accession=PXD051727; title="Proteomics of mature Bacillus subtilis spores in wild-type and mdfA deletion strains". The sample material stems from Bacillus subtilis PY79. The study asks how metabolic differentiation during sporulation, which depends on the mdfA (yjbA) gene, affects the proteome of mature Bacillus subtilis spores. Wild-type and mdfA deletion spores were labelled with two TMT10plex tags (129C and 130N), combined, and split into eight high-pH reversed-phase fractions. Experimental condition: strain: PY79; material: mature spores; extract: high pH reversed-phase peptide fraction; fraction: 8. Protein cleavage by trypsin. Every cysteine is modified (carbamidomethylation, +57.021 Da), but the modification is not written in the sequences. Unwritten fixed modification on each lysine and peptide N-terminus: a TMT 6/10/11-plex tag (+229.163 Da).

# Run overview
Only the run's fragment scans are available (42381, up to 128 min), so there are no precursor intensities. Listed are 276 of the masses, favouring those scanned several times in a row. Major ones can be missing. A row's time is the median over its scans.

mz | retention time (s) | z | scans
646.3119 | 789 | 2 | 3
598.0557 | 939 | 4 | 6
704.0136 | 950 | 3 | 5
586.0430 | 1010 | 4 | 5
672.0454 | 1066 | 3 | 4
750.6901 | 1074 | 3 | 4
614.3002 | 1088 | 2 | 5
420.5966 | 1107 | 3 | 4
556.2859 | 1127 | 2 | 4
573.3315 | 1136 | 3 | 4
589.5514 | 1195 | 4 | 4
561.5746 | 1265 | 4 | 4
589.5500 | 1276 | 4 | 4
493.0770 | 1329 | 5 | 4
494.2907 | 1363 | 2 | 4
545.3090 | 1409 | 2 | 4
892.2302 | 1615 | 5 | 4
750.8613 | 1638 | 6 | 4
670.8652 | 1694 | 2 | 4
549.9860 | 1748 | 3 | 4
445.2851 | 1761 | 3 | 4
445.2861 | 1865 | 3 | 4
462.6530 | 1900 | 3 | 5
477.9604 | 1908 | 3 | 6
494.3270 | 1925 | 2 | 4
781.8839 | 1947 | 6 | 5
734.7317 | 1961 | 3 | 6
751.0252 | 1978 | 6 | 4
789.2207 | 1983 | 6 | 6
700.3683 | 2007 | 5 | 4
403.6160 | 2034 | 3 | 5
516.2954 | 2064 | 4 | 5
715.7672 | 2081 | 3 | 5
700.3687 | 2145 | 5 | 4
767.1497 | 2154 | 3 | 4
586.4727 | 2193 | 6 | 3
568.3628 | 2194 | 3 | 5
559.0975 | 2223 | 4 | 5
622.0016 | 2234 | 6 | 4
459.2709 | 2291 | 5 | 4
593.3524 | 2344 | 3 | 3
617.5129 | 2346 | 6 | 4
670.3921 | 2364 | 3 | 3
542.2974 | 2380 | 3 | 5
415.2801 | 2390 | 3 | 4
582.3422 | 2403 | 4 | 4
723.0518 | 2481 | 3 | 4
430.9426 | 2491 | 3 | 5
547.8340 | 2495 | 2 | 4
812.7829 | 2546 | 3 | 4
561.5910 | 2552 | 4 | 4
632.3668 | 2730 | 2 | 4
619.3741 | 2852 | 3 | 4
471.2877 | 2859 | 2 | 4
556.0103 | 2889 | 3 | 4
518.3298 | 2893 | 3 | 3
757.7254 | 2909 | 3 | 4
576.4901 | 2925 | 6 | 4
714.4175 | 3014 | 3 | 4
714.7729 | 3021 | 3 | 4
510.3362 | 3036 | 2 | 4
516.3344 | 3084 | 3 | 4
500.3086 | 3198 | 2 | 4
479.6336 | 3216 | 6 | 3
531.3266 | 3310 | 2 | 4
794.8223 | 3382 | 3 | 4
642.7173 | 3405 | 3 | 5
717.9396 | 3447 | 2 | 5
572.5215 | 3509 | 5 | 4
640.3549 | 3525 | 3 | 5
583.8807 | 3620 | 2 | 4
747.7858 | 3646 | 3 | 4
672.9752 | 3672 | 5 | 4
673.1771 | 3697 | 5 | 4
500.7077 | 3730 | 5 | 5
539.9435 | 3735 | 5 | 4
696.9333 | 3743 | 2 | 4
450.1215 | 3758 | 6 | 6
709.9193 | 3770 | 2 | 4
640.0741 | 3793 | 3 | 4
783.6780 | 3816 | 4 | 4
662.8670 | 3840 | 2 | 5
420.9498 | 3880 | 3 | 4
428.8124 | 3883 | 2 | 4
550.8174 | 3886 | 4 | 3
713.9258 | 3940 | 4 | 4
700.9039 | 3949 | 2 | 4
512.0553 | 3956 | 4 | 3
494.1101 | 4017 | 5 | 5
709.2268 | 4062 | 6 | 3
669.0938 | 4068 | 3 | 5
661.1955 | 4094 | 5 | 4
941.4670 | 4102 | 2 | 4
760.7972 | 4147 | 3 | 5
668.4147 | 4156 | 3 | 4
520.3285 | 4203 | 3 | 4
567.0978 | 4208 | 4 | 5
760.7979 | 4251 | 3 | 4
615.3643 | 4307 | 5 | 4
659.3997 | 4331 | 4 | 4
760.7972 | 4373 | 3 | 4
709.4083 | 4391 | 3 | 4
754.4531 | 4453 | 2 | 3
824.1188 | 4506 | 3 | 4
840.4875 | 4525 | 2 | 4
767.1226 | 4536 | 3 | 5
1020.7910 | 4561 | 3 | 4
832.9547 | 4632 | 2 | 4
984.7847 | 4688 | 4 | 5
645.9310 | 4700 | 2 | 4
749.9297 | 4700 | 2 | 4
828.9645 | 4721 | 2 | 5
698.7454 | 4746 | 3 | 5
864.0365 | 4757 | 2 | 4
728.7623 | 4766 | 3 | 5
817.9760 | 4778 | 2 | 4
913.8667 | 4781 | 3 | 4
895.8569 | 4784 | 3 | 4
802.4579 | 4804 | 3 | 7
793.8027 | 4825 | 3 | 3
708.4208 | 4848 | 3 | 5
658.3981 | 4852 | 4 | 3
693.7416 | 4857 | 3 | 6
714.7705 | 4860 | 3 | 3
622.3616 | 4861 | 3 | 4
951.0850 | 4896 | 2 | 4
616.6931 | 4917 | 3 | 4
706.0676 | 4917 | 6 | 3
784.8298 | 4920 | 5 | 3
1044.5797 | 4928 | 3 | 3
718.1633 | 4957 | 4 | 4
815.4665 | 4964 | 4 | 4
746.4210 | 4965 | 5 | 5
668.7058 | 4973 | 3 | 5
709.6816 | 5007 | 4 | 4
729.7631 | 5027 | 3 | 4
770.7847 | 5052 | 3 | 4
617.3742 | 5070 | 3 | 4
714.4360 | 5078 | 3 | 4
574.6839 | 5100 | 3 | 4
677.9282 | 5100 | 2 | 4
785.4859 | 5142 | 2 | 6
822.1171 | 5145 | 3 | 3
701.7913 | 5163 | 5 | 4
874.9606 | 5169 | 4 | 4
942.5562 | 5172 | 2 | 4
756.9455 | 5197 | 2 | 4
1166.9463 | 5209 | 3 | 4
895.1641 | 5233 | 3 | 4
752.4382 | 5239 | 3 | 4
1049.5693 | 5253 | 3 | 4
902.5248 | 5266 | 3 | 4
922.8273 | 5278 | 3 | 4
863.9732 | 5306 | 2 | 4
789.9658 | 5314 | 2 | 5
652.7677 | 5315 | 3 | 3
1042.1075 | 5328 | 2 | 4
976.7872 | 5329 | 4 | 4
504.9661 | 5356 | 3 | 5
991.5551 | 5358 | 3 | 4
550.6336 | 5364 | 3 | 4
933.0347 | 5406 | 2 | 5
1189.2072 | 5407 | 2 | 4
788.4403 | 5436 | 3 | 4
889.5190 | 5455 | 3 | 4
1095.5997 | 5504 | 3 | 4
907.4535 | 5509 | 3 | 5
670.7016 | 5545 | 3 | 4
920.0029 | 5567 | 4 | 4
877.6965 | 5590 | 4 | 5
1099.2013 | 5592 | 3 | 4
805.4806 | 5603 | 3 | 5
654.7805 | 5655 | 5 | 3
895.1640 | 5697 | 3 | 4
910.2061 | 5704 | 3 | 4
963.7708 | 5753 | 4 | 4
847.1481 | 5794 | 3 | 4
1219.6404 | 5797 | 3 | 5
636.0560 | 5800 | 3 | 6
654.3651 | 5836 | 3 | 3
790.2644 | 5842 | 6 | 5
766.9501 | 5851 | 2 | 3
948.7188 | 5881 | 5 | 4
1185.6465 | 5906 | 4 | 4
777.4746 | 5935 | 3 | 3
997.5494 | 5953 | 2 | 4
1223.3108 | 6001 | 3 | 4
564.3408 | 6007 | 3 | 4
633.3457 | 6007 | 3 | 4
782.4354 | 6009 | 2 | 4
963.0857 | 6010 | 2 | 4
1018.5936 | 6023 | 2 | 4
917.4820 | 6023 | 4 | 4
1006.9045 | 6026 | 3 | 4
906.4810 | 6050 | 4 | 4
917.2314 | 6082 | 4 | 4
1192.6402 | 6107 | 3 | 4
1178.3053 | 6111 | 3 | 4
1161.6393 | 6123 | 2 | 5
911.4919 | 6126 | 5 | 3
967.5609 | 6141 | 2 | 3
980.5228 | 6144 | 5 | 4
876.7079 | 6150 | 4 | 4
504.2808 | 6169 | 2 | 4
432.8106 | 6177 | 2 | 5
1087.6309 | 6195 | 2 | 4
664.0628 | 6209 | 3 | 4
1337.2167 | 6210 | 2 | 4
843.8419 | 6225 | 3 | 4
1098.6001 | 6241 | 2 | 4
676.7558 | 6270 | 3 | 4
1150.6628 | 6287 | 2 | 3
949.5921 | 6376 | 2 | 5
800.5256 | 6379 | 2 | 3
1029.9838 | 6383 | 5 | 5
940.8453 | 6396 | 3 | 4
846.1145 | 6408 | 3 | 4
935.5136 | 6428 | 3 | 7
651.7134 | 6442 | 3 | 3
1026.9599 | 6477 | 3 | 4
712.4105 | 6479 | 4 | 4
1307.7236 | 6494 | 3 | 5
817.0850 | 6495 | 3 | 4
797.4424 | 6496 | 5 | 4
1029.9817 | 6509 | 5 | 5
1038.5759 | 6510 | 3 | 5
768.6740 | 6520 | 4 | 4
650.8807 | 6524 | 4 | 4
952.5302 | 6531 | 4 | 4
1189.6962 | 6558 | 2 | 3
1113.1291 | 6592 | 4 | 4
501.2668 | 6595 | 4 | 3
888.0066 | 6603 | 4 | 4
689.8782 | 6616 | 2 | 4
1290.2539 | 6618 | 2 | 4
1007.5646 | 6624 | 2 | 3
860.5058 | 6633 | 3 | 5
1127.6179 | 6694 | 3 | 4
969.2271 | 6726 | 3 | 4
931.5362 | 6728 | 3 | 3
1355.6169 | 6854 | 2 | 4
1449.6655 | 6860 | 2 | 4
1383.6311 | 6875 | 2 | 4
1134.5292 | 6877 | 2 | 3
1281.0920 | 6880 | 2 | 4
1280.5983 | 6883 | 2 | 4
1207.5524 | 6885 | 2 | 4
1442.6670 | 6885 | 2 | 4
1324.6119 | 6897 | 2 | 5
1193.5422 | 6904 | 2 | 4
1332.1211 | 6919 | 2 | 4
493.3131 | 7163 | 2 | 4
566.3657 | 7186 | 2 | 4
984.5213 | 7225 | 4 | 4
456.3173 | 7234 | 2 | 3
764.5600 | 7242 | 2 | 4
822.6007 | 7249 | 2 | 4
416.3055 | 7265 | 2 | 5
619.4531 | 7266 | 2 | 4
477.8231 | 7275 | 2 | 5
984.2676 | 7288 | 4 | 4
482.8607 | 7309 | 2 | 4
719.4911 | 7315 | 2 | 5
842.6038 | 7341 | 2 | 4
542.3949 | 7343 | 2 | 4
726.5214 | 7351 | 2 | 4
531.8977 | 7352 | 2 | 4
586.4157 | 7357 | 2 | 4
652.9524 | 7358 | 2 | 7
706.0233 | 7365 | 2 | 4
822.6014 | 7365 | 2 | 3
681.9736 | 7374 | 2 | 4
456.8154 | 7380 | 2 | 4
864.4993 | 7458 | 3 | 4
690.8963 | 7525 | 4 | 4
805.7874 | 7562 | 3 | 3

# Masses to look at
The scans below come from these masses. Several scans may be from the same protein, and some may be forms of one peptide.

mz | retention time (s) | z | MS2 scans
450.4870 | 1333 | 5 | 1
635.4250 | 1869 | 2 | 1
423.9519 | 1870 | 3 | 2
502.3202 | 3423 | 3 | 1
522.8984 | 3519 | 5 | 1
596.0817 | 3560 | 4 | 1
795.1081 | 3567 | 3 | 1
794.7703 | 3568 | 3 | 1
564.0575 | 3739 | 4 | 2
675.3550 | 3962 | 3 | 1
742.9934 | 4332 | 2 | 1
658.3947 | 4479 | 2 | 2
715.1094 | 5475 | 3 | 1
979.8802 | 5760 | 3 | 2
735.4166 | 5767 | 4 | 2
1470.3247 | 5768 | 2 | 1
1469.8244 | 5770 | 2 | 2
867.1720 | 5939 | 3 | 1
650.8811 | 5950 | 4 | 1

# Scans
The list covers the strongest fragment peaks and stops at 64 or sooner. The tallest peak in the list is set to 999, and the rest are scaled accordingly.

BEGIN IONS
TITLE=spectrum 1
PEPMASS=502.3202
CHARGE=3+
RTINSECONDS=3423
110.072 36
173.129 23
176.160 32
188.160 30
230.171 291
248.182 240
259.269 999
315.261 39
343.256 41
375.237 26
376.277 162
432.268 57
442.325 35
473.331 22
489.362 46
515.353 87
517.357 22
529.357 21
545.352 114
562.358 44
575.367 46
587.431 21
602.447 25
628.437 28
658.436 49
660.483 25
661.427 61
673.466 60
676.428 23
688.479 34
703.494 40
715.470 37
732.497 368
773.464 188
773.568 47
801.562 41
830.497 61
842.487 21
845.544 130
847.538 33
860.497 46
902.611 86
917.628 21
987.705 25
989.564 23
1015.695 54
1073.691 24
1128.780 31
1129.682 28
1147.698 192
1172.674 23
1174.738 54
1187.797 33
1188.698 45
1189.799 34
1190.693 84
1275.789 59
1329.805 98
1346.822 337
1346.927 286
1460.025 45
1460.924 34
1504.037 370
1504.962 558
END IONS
ID: TTLLDSIRK
Probability correct: 99%
From: Translation initiation factor IF-2 (infB, P17889)
Identified fragments: intact tag 230.17, y1 376.28, b2 432.27, y2-NH3 515.35, a3 517.36, b3 545.35, y3-NH3 628.44, b4 658.44, y4-NH3 715.47, y4 732.50, b5 773.46, y5-NH3 830.50, b6-H2O 842.49, b6 860.50, y7 1073.69, b8 1129.68, y8 1174.74, precursor 1504.96

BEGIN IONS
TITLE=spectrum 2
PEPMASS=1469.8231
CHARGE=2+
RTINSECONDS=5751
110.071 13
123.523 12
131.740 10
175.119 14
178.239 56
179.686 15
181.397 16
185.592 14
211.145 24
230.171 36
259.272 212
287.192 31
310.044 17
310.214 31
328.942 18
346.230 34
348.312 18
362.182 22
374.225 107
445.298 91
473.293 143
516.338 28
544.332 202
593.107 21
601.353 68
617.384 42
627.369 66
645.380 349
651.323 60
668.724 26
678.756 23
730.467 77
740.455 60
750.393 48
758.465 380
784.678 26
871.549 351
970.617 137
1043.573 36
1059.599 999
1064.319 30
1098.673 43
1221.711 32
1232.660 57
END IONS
ID: GSVATLLVQTGTLHVGDPIVVGNTFGR as its M+1 isotope
Probability correct: 99%
From: Translation initiation factor IF-2 (infB, P17889)
Identified fragments: Imm-H 110.07, y1 175.12, internal-PI 211.15, intact tag 230.17, b1 287.19, internal-PIV 310.21, a2 346.23, y3-NH3 362.18, b2 374.23, a3 445.30, b3 473.29, a4 516.34, b4 544.33, a5 617.38, b5-H2O 627.37, b5 645.38, y6 651.32, a6 730.47, b6-H2O 740.46, y7 750.39, b6 758.47, b7 871.55, b8 970.62, y10 1059.60, b9 1098.67

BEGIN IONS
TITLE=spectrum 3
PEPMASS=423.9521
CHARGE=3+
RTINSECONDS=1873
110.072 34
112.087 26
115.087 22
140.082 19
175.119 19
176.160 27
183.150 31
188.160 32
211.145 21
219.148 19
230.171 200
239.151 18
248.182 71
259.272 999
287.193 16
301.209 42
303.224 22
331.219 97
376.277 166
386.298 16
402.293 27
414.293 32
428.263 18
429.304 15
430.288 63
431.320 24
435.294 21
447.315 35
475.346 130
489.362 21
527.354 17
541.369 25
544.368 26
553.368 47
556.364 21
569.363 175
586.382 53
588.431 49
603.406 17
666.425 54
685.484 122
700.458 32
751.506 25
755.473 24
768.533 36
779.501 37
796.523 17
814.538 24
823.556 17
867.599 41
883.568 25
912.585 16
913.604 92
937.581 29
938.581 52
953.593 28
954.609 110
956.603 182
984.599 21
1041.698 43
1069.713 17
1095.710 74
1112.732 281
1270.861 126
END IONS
ID: AIRPNLK
Probability correct: 90%
From: Asparagine synthetase [glutamine-hydrolyzing] 2 (asnH, P42113)
Identified fragments: Imm-R-NH3 112.09, intact tag 230.17, b1 301.21, y1 376.28, a2 386.30, b2 414.29, y2 489.36, b3-NH3 553.37, y3-NH3 586.38, y3 603.41, y4 700.46

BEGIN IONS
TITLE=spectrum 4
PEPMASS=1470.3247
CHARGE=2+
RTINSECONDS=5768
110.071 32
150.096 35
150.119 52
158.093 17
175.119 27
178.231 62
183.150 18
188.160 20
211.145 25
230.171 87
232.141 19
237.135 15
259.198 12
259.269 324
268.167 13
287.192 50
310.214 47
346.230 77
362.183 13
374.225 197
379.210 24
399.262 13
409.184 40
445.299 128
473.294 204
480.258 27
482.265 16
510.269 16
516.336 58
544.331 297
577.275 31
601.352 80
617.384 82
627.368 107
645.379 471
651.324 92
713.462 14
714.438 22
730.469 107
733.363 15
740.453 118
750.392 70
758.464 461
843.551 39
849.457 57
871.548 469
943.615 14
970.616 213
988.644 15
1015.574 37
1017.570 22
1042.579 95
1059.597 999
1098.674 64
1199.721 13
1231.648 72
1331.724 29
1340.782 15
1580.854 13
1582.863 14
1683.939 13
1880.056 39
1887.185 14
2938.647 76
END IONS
ID: GSVATLLVQTGTLHVGDPIVVGNTFGR as its M+2 isotope
Probability correct: 99%
From: Translation initiation factor IF-2 (infB, P17889)
Identified fragments: Imm-H 110.07, y1-NH3 158.09, y1 175.12, internal-PI-CO 183.15, internal-PI 211.15, intact tag 230.17, y2 232.14, internal-HV 237.14, a1 259.20, b1 287.19, internal-PIV 310.21, a2 346.23, y3-NH3 362.18, b2 374.23, y3 379.21, internal-ATLL 399.26, internal-HVGD 409.18, a3 445.30, b3 473.29, y4 480.26, a4 516.34, b4 544.33, y5-NH3 577.28, a5 617.38, b5-H2O 627.37, b5 645.38, y6 651.32, a6 730.47, y7-NH3 733.36, b6-H2O 740.45, y7 750.39, b6 758.46, a7 843.55, y8 849.46, b7 871.55, b8 970.62, y10-NH3 1042.58, y10 1059.60, b9 1098.67, b10 1199.72, y12 1231.65, y15 1580.85

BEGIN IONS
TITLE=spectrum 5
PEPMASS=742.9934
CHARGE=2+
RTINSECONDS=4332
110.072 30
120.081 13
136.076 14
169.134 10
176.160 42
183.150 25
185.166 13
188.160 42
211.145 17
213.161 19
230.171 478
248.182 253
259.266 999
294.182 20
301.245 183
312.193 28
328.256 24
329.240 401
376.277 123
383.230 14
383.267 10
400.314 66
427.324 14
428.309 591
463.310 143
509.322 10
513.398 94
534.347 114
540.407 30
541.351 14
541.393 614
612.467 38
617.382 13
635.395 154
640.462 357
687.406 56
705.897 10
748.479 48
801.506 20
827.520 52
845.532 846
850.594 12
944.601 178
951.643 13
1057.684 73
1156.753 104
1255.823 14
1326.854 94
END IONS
ID: VVIVPLTASK
Probability correct: 99%
From: Uncharacterized HTH-type transcriptional regulator YcgE (ycgE, O31472)
Identified fragments: internal-PL-CO 183.15, internal-VI-CO 185.17, internal-PL 211.15, internal-VI 213.16, intact tag 230.17, internal-PLT-H2O 294.18, a1 301.25, internal-PLT 312.19, b1 329.24, y1 376.28, internal-PLTA 383.23, a2 400.31, b2 428.31, y2 463.31, a3 513.40, y3 534.35, b3 541.39, a4 612.47, y4-H2O 617.38, y4 635.40, b4 640.46, y5 748.48, y6-H2O 827.52, y6 845.53, b6 850.59, y7 944.60, b7 951.64, y8 1057.68, y9 1156.75

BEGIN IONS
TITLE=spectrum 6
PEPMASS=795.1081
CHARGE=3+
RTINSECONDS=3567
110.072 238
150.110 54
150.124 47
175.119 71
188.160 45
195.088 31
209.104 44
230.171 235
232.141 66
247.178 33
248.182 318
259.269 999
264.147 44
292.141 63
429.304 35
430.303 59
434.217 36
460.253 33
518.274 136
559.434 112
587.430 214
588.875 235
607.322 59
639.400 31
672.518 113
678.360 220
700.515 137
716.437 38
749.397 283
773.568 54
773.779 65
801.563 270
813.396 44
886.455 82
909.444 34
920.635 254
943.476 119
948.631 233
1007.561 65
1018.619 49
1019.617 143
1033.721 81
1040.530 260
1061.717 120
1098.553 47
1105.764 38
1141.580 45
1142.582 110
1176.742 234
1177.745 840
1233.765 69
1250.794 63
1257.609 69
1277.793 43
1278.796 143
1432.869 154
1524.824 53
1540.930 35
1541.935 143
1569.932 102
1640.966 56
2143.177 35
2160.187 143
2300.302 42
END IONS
ID: KITFLDTPGHAAFTTM(ox)R as its M+2 isotope
Probability correct: 99%
From: Translation initiation factor IF-2 (infB, P17889)
Identified fragments: Imm-H 110.07, y1 175.12, intact tag 230.17, internal-PGH 292.14, internal-PGHAA 434.22, y4-CH4SO 460.25, a1 559.43, b1 587.43, b6^2 588.88, y5-CH4SO 607.32, b7^2 639.40, a2 672.52, y6-CH4SO 678.36, b2 700.52, b9^2 716.44, y7-CH4SO 749.40, a3 773.57, b3 801.56, y7 813.40, y8-CH4SO 886.46, a4 920.64, y9-CH4SO 943.48, b4 948.63, a5 1033.72, y10-CH4SO 1040.53, b5 1061.72, y11-CH4SO 1141.58, y11-CH4SO isotope 1142.58, b6 1176.74, b6 isotope 1177.75, b7 1277.79, b7 isotope 1278.80

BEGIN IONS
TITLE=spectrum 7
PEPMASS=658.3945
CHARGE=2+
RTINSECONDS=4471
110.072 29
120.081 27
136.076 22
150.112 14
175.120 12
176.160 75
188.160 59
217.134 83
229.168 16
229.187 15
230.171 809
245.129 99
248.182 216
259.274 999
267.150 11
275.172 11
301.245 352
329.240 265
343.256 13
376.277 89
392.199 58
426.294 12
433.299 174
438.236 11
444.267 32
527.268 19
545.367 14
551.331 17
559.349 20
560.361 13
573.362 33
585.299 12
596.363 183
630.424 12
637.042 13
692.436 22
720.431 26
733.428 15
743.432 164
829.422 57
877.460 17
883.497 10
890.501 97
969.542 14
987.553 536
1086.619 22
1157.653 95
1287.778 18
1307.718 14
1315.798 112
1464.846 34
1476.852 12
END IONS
ID: VPFFYGK
Probability correct: 99%
From: Asparagine synthetase [glutamine-hydrolyzing] 2 (asnH, P42113)
Identified fragments: Imm-F 120.08, Imm-Y 136.08, intact tag 230.17, a1 301.25, b1 329.24, y1 376.28, internal-PFF 392.20, b2 426.29, y2 433.30, a3 545.37, b3 573.36, y3 596.36, a4 692.44, b4 720.43, y4 743.43, b5 883.50, y5 890.50, y6 987.55

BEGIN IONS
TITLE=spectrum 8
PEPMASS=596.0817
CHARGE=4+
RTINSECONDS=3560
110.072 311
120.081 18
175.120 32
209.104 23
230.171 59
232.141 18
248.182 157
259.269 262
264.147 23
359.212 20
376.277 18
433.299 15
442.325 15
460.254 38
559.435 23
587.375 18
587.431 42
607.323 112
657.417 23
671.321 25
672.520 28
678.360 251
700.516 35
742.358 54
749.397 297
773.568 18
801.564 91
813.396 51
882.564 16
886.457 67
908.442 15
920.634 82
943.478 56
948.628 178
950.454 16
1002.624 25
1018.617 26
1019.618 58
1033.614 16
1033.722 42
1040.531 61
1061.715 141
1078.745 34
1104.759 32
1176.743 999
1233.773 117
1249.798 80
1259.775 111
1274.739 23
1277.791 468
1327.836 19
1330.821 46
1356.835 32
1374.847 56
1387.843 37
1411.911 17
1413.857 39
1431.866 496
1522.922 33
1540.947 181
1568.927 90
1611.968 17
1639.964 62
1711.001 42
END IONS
ID: KITFLDTPGHAAFTTM(ox)R
Probability correct: 99%
From: Translation initiation factor IF-2 (infB, P17889)
Identified fragments: Imm-H 110.07, Imm-F 120.08, y1 175.12, internal-HA 209.10, intact tag 230.17, y4-CH4SO 460.25, a1 559.44, b1 587.43, y5-CH4SO 607.32, y5 671.32, a2 672.52, y6-CH4SO 678.36, b2 700.52, y6 742.36, y7-CH4SO 749.40, a3 773.57, b3 801.56, y7 813.40, y8-CH4SO 886.46, a4 920.63, y9-CH4SO 943.48, b4 948.63, y8 950.45, a5 1033.72, y10-CH4SO 1040.53, b5 1061.72, b6 1176.74, a7 1249.80, b7-H2O 1259.78, b7 1277.79, b8-H2O 1356.84, b8 1374.85, b9-H2O 1413.86, b9 1431.87, b10 1568.93, a11 1611.97, b11 1639.96, b12 1711.00

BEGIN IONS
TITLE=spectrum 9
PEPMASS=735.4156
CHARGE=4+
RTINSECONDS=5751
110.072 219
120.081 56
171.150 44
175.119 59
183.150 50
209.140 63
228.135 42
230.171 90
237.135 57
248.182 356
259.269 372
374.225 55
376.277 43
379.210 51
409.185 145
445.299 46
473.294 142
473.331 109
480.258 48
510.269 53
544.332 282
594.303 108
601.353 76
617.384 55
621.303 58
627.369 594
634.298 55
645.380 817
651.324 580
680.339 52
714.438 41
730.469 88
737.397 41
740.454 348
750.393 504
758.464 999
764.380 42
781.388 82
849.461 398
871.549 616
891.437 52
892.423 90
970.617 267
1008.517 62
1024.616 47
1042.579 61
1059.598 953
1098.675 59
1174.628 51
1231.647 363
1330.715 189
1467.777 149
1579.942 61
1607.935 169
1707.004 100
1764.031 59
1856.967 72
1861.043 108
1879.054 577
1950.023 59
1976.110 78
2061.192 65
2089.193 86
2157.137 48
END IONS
ID: GSVATLLVQTGTLHVGDPIVVGNTFGR as its M+1 isotope
Probability correct: 99%
From: Translation initiation factor IF-2 (infB, P17889)
Identified fragments: Imm-H 110.07, Imm-F 120.08, y1 175.12, internal-HV-CO 209.14, internal-VQ 228.14, intact tag 230.17, internal-HV 237.14, b2 374.23, y3 379.21, internal-HVGD 409.19, a3 445.30, b3 473.29, y4 480.26, b4 544.33, y5 594.30, a5 617.38, b5-H2O 627.37, y6-NH3 634.30, b5 645.38, y6 651.32, a6 730.47, b6-H2O 740.45, y7 750.39, b6 758.46, y8 849.46, b7 871.55, b8 970.62, y10-NH3 1042.58, y10 1059.60, b9 1098.68, y11 1174.63, y12 1231.65, y13 1330.72, y14 1467.78, a14 1579.94, b14 1607.94, b15 1707.00, b16 1764.03, b17-H2O 1861.04, b17 1879.05, y19-H2O 1950.02, b18 1976.11, a19 2061.19, b19 2089.19

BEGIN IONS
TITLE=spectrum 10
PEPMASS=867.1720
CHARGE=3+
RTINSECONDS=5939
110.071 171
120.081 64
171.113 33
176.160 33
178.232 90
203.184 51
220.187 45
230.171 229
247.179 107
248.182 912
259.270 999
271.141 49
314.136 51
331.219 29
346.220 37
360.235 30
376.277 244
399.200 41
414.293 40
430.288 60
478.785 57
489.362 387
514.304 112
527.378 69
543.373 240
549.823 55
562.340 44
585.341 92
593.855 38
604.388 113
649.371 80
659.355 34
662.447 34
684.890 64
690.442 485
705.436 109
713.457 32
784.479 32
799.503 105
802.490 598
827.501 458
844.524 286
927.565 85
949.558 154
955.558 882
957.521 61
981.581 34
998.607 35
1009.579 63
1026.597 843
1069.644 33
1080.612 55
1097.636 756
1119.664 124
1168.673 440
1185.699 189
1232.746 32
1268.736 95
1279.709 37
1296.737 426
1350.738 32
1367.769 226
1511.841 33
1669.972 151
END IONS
ID: TVLFHQAAAQALGLFPTDLK
Probability correct: 99%
From: Uncharacterized HTH-type transcriptional regulator YcgE (ycgE, O31472)
Identified fragments: Imm-H 110.07, Imm-F 120.08, internal-LG 171.11, intact tag 230.17, internal-QAA 271.14, internal-PTD 314.14, b1 331.22, y1 376.28, b2 430.29, y2 489.36, b3 543.37, y3 604.39, a4 662.45, b4 690.44, y4 705.44, y5-H2O 784.48, a5 799.50, y5 802.49, b5 827.50, a6 927.57, y6 949.56, b6 955.56, a7 998.61, b7-NH3 1009.58, b7 1026.60, a8 1069.64, b8-NH3 1080.61, b8 1097.64, y8 1119.66, b9 1168.67, y9 1232.75, a10 1268.74, b10-NH3 1279.71, b10 1296.74, b11-NH3 1350.74, b11 1367.77

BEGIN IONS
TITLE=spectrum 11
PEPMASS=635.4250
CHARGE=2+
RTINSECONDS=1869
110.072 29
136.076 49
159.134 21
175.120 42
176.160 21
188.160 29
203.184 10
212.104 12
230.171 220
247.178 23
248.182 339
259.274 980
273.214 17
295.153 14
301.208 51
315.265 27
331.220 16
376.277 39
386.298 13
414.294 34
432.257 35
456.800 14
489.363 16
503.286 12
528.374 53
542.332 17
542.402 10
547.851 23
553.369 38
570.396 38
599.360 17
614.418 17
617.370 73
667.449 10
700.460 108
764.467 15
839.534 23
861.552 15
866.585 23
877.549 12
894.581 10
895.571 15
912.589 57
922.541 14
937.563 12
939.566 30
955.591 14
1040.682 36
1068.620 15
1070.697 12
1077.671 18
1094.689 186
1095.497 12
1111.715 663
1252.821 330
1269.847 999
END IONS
Same neutral mass as scan 3, in a different charge state and at about the same time. The peaks in common include scan 3's b1, b2, y1, y2 and y4.
ID: AIRPNLK
Probability correct: 90%
From: Asparagine synthetase [glutamine-hydrolyzing] 2 (asnH, P42113)
Identified fragments: intact tag 230.17, a1 273.21, b1 301.21, y1 376.28, a2 386.30, b2 414.29, y2 489.36, a3 542.40, b3-NH3 553.37, b3 570.40, b4 667.45, y4 700.46, b5-NH3 764.47, y5-NH3 839.53, a6 866.59, b6-NH3 877.55, b6 894.58, precursor 1269.85

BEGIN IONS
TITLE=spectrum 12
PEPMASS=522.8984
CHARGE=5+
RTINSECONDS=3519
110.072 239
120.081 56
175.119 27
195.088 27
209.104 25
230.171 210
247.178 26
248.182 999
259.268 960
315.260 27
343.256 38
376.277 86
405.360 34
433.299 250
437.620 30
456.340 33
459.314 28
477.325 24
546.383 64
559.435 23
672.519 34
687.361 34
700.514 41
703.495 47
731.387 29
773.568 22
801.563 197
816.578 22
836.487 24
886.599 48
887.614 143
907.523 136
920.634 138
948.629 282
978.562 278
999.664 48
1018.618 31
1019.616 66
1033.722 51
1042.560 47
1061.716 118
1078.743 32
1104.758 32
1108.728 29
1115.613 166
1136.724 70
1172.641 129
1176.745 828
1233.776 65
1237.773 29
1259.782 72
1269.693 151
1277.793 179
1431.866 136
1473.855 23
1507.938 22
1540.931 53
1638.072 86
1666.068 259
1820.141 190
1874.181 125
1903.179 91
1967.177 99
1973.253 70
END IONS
ID: KITFLDTPGHAAFTTM(ox)RAR as its M+2 isotope
Probability correct: 70%
Other contenders: KITFLDTP(ox)GHAAFTTMRAR as its M+2 isotope (10%)
From: Translation initiation factor IF-2 (infB, P17889), if the peptide is right
Identified fragments (first sequence): Imm-H 110.07, Imm-F 120.08, y1 175.12, intact tag 230.17, a1 559.44, a2 672.52, b2 700.51, a3 773.57, b3 801.56, a4 920.63, b4 948.63, a5 1033.72, b5 1061.72, b6 1176.75, b7-H2O 1259.78, b7 1277.79, b9 1431.87

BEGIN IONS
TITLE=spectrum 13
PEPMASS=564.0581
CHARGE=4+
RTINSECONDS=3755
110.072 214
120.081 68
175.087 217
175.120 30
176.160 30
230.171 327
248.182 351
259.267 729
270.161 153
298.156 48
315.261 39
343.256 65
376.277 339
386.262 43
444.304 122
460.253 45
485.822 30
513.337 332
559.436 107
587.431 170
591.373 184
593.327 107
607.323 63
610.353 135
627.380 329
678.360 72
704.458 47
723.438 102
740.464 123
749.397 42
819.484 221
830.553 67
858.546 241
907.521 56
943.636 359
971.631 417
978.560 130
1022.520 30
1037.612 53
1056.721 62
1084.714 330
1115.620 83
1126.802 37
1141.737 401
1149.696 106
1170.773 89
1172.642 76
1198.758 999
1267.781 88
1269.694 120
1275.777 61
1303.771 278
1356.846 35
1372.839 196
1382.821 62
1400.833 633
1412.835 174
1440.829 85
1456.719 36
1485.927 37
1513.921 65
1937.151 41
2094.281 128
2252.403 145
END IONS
ID: ITFLDTPGHAAFTTM(ox)RAR as its M+2 isotope
Probability correct: 50%
Other contenders: ITFLDTP(ox)GHAAFTTMRAR as its M+2 isotope (5%)
From: Translation initiation factor IF-2 (infB, P17889), if the peptide is right
Identified fragments (first sequence): Imm-H 110.07, Imm-F 120.08, y1 175.12, intact tag 230.17, a1 315.26, b1 343.26, b2 444.30, b3 591.37, b4 704.46, b5 819.48, y9-H2O 1022.52

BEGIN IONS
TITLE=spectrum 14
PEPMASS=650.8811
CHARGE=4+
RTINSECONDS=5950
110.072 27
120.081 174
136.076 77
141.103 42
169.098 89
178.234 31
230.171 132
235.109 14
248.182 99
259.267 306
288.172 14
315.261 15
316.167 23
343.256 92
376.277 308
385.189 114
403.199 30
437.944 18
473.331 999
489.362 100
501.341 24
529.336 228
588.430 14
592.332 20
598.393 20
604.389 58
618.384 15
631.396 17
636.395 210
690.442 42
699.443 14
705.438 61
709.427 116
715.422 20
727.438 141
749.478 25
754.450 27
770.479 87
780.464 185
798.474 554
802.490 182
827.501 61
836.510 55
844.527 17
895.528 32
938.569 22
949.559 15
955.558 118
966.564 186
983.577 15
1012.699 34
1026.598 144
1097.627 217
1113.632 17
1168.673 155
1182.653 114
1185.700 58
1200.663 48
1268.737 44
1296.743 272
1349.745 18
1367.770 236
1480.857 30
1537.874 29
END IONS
ID: TVLFHQAAAQALGLFPTDLK as its M+1 isotope
Probability correct: 99%
From: Uncharacterized HTH-type transcriptional regulator YcgE (ycgE, O31472)
Identified fragments: Imm-H 110.07, Imm-F 120.08, intact tag 230.17, y1 376.28, y2 489.36, y3 604.39, b4 690.44, y4 705.44, y5 802.49, b5 827.50, y6 949.56, b6 955.56, b7 1026.60, b8 1097.63, b9 1168.67, a10 1268.74, b10 1296.74, b11 1367.77, b12 1480.86, b13 1537.87

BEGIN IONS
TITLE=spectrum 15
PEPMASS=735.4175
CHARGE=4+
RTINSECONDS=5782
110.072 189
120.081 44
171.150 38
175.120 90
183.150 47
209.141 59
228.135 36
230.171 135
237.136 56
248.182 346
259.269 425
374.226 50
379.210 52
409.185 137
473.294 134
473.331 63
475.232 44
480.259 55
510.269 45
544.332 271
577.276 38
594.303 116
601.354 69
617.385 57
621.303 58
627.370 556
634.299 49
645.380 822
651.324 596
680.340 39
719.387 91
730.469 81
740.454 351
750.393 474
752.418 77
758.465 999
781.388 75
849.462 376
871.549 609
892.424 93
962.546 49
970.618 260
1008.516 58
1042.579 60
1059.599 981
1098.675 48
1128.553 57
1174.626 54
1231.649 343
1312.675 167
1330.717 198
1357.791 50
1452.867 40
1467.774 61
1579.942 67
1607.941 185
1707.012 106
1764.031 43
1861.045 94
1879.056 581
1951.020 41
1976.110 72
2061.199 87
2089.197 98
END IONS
ID: GSVATLLVQTGTLHVGDPIVVGNTFGR as its M+1 isotope
Probability correct: 99%
From: Translation initiation factor IF-2 (infB, P17889)
Identified fragments: Imm-H 110.07, Imm-F 120.08, y1 175.12, internal-HV-CO 209.14, internal-VQ 228.14, intact tag 230.17, internal-HV 237.14, b2 374.23, y3 379.21, internal-HVGD 409.19, b3 473.29, y4 480.26, b4 544.33, y5-NH3 577.28, y5 594.30, a5 617.39, b5-H2O 627.37, y6-NH3 634.30, b5 645.38, y6 651.32, a6 730.47, b6-H2O 740.45, y7 750.39, b6 758.47, y8 849.46, b7 871.55, y9 962.55, b8 970.62, y10-NH3 1042.58, y10 1059.60, b9 1098.68, y11 1174.63, y12 1231.65, y13 1330.72, b12 1357.79, b13-H2O 1452.87, y14 1467.77, a14 1579.94, b14 1607.94, b15 1707.01, b16 1764.03, b17-H2O 1861.05, b17 1879.06, y19-NH3 1951.02, b18 1976.11, a19 2061.20, b19 2089.20

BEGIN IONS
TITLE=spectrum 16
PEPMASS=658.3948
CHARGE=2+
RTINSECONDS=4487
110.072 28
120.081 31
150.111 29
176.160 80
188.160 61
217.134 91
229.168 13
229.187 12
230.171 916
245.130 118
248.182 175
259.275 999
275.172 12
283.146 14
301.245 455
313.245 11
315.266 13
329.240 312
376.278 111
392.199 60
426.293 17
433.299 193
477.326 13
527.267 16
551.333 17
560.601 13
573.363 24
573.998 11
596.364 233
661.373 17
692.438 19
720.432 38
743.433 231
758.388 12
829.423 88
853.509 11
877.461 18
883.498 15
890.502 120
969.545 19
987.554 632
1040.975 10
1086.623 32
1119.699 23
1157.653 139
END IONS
Same precursor as scan 7 and at about the same time. Recurring here: that scan's b4, b5, y1, y2, y3, y4, y5 and y6.
ID: VPFFYGK
Probability correct: 99%
From: Asparagine synthetase [glutamine-hydrolyzing] 2 (asnH, P42113)
Identified fragments: Imm-F 120.08, internal-PF-CO 217.13, intact tag 230.17, internal-PF 245.13, a1 301.25, b1 329.24, y1 376.28, internal-PFF 392.20, b2 426.29, y2 433.30, b3 573.36, y3 596.36, a4 692.44, b4 720.43, y4 743.43, b5 883.50, y5 890.50, y6 987.55

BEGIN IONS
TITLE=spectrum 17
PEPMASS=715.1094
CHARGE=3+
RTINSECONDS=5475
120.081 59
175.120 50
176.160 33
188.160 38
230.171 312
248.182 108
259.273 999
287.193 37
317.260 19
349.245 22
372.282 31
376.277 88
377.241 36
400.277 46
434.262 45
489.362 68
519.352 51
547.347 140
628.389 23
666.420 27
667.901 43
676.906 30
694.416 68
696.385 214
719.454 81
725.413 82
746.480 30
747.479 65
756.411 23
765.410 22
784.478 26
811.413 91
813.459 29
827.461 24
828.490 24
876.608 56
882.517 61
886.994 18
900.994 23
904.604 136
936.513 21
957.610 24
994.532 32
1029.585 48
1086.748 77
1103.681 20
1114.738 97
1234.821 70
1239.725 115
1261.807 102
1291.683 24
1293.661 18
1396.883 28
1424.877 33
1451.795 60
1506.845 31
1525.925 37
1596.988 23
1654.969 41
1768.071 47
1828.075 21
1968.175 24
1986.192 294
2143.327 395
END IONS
ID: FGIKPLFYTELK
Probability correct: 99%
From: Asparagine synthetase [glutamine-hydrolyzing] 2 (asnH, P42113)
Identified fragments: Imm-F 120.08, intact tag 230.17, a1 349.25, y1 376.28, b1 377.24, b2 434.26, y2 489.36, a3 519.35, b3 547.35, y4 719.45, a4 876.61, y5 882.52, b4 904.60, y6 1029.59, a6 1086.75, b6 1114.74, y8 1239.73, b7 1261.81, a8 1396.88, b8 1424.88, b9 1525.93, y9 1596.99, b10 1654.97, precursor 2143.33

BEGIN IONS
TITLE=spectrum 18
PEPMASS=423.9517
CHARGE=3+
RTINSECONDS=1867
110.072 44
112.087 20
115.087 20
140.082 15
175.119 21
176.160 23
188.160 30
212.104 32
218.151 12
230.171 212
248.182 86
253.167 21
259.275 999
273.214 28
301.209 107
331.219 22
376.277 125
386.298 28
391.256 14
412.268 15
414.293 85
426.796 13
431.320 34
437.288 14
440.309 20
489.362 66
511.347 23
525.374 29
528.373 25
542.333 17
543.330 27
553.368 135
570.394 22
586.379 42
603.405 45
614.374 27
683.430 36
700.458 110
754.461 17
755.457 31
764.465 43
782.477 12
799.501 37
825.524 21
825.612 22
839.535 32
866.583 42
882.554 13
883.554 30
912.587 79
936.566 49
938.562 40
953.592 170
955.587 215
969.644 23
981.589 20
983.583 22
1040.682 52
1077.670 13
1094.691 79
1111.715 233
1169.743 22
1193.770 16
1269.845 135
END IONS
Same precursor as scan 3 and at about the same time. Recurring here: scan 3's b1, b2, y1, y2, y3 and y4.
ID: AIRPNLK
Probability correct: 99%
From: Asparagine synthetase [glutamine-hydrolyzing] 2 (asnH, P42113)
Identified fragments: Imm-R-NH3 112.09, intact tag 230.17, a1 273.21, b1 301.21, y1 376.28, a2 386.30, b2 414.29, y2 489.36, b3-NH3 553.37, b3 570.39, y3-NH3 586.38, y3 603.41, y4-NH3 683.43, y4 700.46, b5-NH3 764.47, y5-NH3 839.54, y6 969.64, precursor 1269.85

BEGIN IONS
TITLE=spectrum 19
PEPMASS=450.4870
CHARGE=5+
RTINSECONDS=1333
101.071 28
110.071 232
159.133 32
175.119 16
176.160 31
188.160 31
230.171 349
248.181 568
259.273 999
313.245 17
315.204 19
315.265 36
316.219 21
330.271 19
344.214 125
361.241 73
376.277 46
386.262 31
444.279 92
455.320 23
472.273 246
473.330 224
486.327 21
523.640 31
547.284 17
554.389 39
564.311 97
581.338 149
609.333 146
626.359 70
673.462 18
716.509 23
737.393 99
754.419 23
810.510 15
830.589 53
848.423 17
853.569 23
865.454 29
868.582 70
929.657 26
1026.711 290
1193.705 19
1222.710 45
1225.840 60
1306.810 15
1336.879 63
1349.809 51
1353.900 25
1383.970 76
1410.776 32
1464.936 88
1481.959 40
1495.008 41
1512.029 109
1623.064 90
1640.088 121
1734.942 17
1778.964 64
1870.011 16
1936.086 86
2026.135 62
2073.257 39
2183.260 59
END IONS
ID: NQHQQKPVKPK
Probability correct: 99%
From: Translation initiation factor IF-2 (infB, P17889)
Identified fragments: Imm-Q 101.07, Imm-H 110.07, intact tag 230.17, a1 316.22, b1 344.21, y1 376.28, a2 444.28, y2-H2O 455.32, b2 472.27, y2 473.33, internal-KPV 554.39, a3 581.34, b3 609.33, b4 737.39, y3 830.59, b5-NH3 848.42, b5 865.45, y4 929.66, y5 1026.71, b6 1222.71, y6 1383.97, y7-NH3 1495.01, y7 1512.03, y8-NH3 1623.06, y8 1640.09

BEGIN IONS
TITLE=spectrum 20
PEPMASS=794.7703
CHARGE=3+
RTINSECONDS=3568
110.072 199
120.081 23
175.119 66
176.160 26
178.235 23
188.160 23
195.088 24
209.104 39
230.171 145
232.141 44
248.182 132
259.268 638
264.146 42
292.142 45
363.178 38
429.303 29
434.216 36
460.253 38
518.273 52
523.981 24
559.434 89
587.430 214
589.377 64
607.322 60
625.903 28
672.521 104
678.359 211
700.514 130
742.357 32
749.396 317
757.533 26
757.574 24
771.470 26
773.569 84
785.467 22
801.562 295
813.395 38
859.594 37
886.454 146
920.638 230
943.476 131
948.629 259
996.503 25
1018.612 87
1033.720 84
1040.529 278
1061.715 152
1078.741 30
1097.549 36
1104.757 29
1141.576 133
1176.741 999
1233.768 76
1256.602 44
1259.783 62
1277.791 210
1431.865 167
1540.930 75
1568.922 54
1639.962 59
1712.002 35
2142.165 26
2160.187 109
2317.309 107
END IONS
ID: KITFLDTPGHAAFTTM(ox)R as its M+1 isotope
Probability correct: 99%
From: Translation initiation factor IF-2 (infB, P17889)
Identified fragments: Imm-H 110.07, Imm-F 120.08, y1 175.12, internal-GH 195.09, internal-HA 209.10, intact tag 230.17, internal-PGH 292.14, internal-PGHA 363.18, internal-PGHAA 434.22, y4-CH4SO 460.25, a1 559.43, b1 587.43, y5-CH4SO 607.32, a2 672.52, y6-CH4SO 678.36, b2 700.51, y6 742.36, y7-CH4SO 749.40, a3 773.57, b3 801.56, y7 813.40, y8-CH4SO 886.45, a4 920.64, y9-CH4SO 943.48, b4 948.63, a5 1033.72, y10-CH4SO 1040.53, b5 1061.72, y11-CH4SO 1141.58, b6 1176.74, y12-CH4SO 1256.60, b7-H2O 1259.78, b7 1277.79, b9 1431.87, a10 1540.93, b10 1568.92, b11 1639.96

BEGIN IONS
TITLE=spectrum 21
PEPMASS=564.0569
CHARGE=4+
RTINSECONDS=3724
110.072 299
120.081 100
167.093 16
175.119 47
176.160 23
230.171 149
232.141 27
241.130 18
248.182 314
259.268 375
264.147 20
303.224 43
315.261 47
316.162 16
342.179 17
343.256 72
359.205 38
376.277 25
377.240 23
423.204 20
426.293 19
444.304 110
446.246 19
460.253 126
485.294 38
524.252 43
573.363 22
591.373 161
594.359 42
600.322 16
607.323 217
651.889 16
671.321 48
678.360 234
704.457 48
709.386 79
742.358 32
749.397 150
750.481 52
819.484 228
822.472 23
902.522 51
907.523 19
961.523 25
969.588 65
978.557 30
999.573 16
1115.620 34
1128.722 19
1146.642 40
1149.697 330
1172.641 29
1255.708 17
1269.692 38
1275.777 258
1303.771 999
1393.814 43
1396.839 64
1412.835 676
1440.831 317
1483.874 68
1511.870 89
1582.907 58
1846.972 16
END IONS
ID: ITFLDTPGHAAFTTM(ox)RAR as its M+2 isotope
Probability correct: 70%
Other contenders: ITFLDTP(ox)GHAAFTTMRAR as its M+2 isotope (10%)
From: Translation initiation factor IF-2 (infB, P17889), if the peptide is right
Identified fragments (first sequence): Imm-H 110.07, Imm-F 120.08, y1 175.12, intact tag 230.17, a1 315.26, b1 343.26, b2-H2O 426.29, b2 444.30, y4-CH4SO 485.29, b3-H2O 573.36, b3 591.37, b4 704.46, b5 819.48, b6-H2O 902.52, b7-H2O 999.57

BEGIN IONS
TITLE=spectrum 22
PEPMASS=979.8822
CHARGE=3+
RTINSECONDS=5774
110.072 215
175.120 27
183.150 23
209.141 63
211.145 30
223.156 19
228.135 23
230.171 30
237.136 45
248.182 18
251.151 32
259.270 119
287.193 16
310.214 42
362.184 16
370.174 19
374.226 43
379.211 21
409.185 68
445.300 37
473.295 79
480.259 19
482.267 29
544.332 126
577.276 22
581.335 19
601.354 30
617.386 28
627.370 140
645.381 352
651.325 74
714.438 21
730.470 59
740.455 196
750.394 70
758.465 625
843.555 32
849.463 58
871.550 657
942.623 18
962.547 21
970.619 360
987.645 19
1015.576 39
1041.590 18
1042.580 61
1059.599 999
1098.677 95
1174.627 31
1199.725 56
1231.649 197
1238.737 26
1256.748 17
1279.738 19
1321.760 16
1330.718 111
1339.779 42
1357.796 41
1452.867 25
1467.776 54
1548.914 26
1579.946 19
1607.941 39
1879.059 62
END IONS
ID: GSVATLLVQTGTLHVGDPIVVGNTFGR
Probability correct: 99%
From: Translation initiation factor IF-2 (infB, P17889)
Identified fragments: Imm-H 110.07, y1 175.12, internal-PI-CO 183.15, internal-HV-CO 209.14, internal-PI 211.15, internal-LH-CO 223.16, internal-VQ 228.14, intact tag 230.17, internal-HV 237.14, internal-LH 251.15, b1 287.19, internal-PIV 310.21, y3-NH3 362.18, b2 374.23, y3 379.21, internal-HVGD 409.19, a3 445.30, b3 473.30, y4 480.26, b4 544.33, y5-NH3 577.28, a5 617.39, b5-H2O 627.37, b5 645.38, y6 651.33, a6 730.47, b6-H2O 740.46, y7 750.39, b6 758.47, a7 843.56, y8 849.46, b7 871.55, a8 942.62, y9 962.55, b8 970.62, y10-H2O 1041.59, y10-NH3 1042.58, y10 1059.60, b9 1098.68, y11 1174.63, b10 1199.73, y12 1231.65, b11-H2O 1238.74, b11 1256.75, y13 1330.72, b12-H2O 1339.78, b12 1357.80, b13-H2O 1452.87, y14 1467.78, a14 1579.95, b14 1607.94, b17 1879.06

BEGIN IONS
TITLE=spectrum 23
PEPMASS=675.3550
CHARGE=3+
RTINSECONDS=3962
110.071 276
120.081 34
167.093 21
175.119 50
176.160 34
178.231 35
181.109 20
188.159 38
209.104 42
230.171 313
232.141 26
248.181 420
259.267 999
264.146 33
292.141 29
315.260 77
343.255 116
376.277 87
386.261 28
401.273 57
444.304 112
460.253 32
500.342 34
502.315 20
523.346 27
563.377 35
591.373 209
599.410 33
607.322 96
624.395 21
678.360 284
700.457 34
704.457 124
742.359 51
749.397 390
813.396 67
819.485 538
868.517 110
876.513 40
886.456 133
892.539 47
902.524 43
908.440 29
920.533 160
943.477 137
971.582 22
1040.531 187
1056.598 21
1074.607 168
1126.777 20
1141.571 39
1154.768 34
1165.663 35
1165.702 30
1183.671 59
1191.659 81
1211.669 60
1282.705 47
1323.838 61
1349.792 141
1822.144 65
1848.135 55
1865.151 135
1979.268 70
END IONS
Compared with scan 8, the neutral mass is about 357.25 Da lighter. The peaks in common include scan 8's y1, y6 and y7. Shifted by that mass: scan 8's b2 to 343.26 (b1 here), b3 to 444.30 (b2 here), b4 to 591.37 (b3 here), b5 to 704.46 (b4 here), b6 to 819.49 (b5 here).
ID: ITFLDTPGHAAFTTM(ox)R
Probability correct: 99%
From: Translation initiation factor IF-2 (infB, P17889)
Identified fragments: Imm-H 110.07, Imm-F 120.08, y1 175.12, intact tag 230.17, internal-PGH 292.14, a1 315.26, b1 343.26, b2 444.30, y4-CH4SO 460.25, a3 563.38, b3 591.37, y5-CH4SO 607.32, y6-CH4SO 678.36, b4 704.46, y6 742.36, y7-CH4SO 749.40, y7 813.40, b5 819.49, y8-CH4SO 886.46, a6 892.54, b6-H2O 902.52, b6 920.53, y9-CH4SO 943.48, y10-CH4SO 1040.53, b8-H2O 1056.60, b8 1074.61, a9 1183.67, b9 1211.67, b10 1282.71

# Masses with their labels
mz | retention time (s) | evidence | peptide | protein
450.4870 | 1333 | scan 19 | NQHQQKPVKPK | infB
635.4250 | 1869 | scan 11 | AIRPNLK | asnH
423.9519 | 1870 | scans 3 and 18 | AIRPNLK | asnH
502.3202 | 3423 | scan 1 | TTLLDSIRK | infB
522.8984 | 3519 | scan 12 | KITFLDTPGHAAFTTM(ox)RAR as its M+2 isotope (uncertain) | infB, if the peptide is right
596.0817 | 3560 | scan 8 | KITFLDTPGHAAFTTM(ox)R | infB
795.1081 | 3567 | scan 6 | KITFLDTPGHAAFTTM(ox)R as its M+2 isotope | infB
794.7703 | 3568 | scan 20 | KITFLDTPGHAAFTTM(ox)R as its M+1 isotope | infB
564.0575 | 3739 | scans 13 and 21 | ITFLDTPGHAAFTTM(ox)RAR as its M+2 isotope (uncertain) | infB, if the peptide is right
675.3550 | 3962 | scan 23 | ITFLDTPGHAAFTTM(ox)R | infB
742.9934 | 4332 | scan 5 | VVIVPLTASK | ycgE
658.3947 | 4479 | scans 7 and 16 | VPFFYGK | asnH
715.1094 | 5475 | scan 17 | FGIKPLFYTELK | asnH
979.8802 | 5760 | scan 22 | GSVATLLVQTGTLHVGDPIVVGNTFGR | infB
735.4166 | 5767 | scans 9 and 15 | GSVATLLVQTGTLHVGDPIVVGNTFGR as its M+1 isotope | infB
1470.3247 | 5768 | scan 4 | GSVATLLVQTGTLHVGDPIVVGNTFGR as its M+2 isotope | infB
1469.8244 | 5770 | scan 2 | GSVATLLVQTGTLHVGDPIVVGNTFGR as its M+1 isotope | infB
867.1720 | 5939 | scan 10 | TVLFHQAAAQALGLFPTDLK | ycgE
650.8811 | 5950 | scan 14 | TVLFHQAAAQALGLFPTDLK as its M+1 isotope | ycgE

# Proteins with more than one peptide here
- Scans 1, 2, 4, 6, 8, 9, 15, 19, 20, 22 and 23: 5 peptides of Translation initiation factor IF-2 (infB, P17889). These scans cover residues 120-130, 233-241, 267-283 and 407-433 of its 716 residues. Scans 12, 13 and 21 may belong here too.
- Scans 3, 7, 11, 16, 17 and 18: 3 peptides of Asparagine synthetase [glutamine-hydrolyzing] 2 (asnH, P42113). These scans cover residues 142-153, 369-375 and 532-538 of its 747 residues.
- Scans 5, 10 and 14: 2 peptides of Uncharacterized HTH-type transcriptional regulator YcgE (ycgE, O31472). These scans cover residues 25-44 and 96-105 of its 154 residues.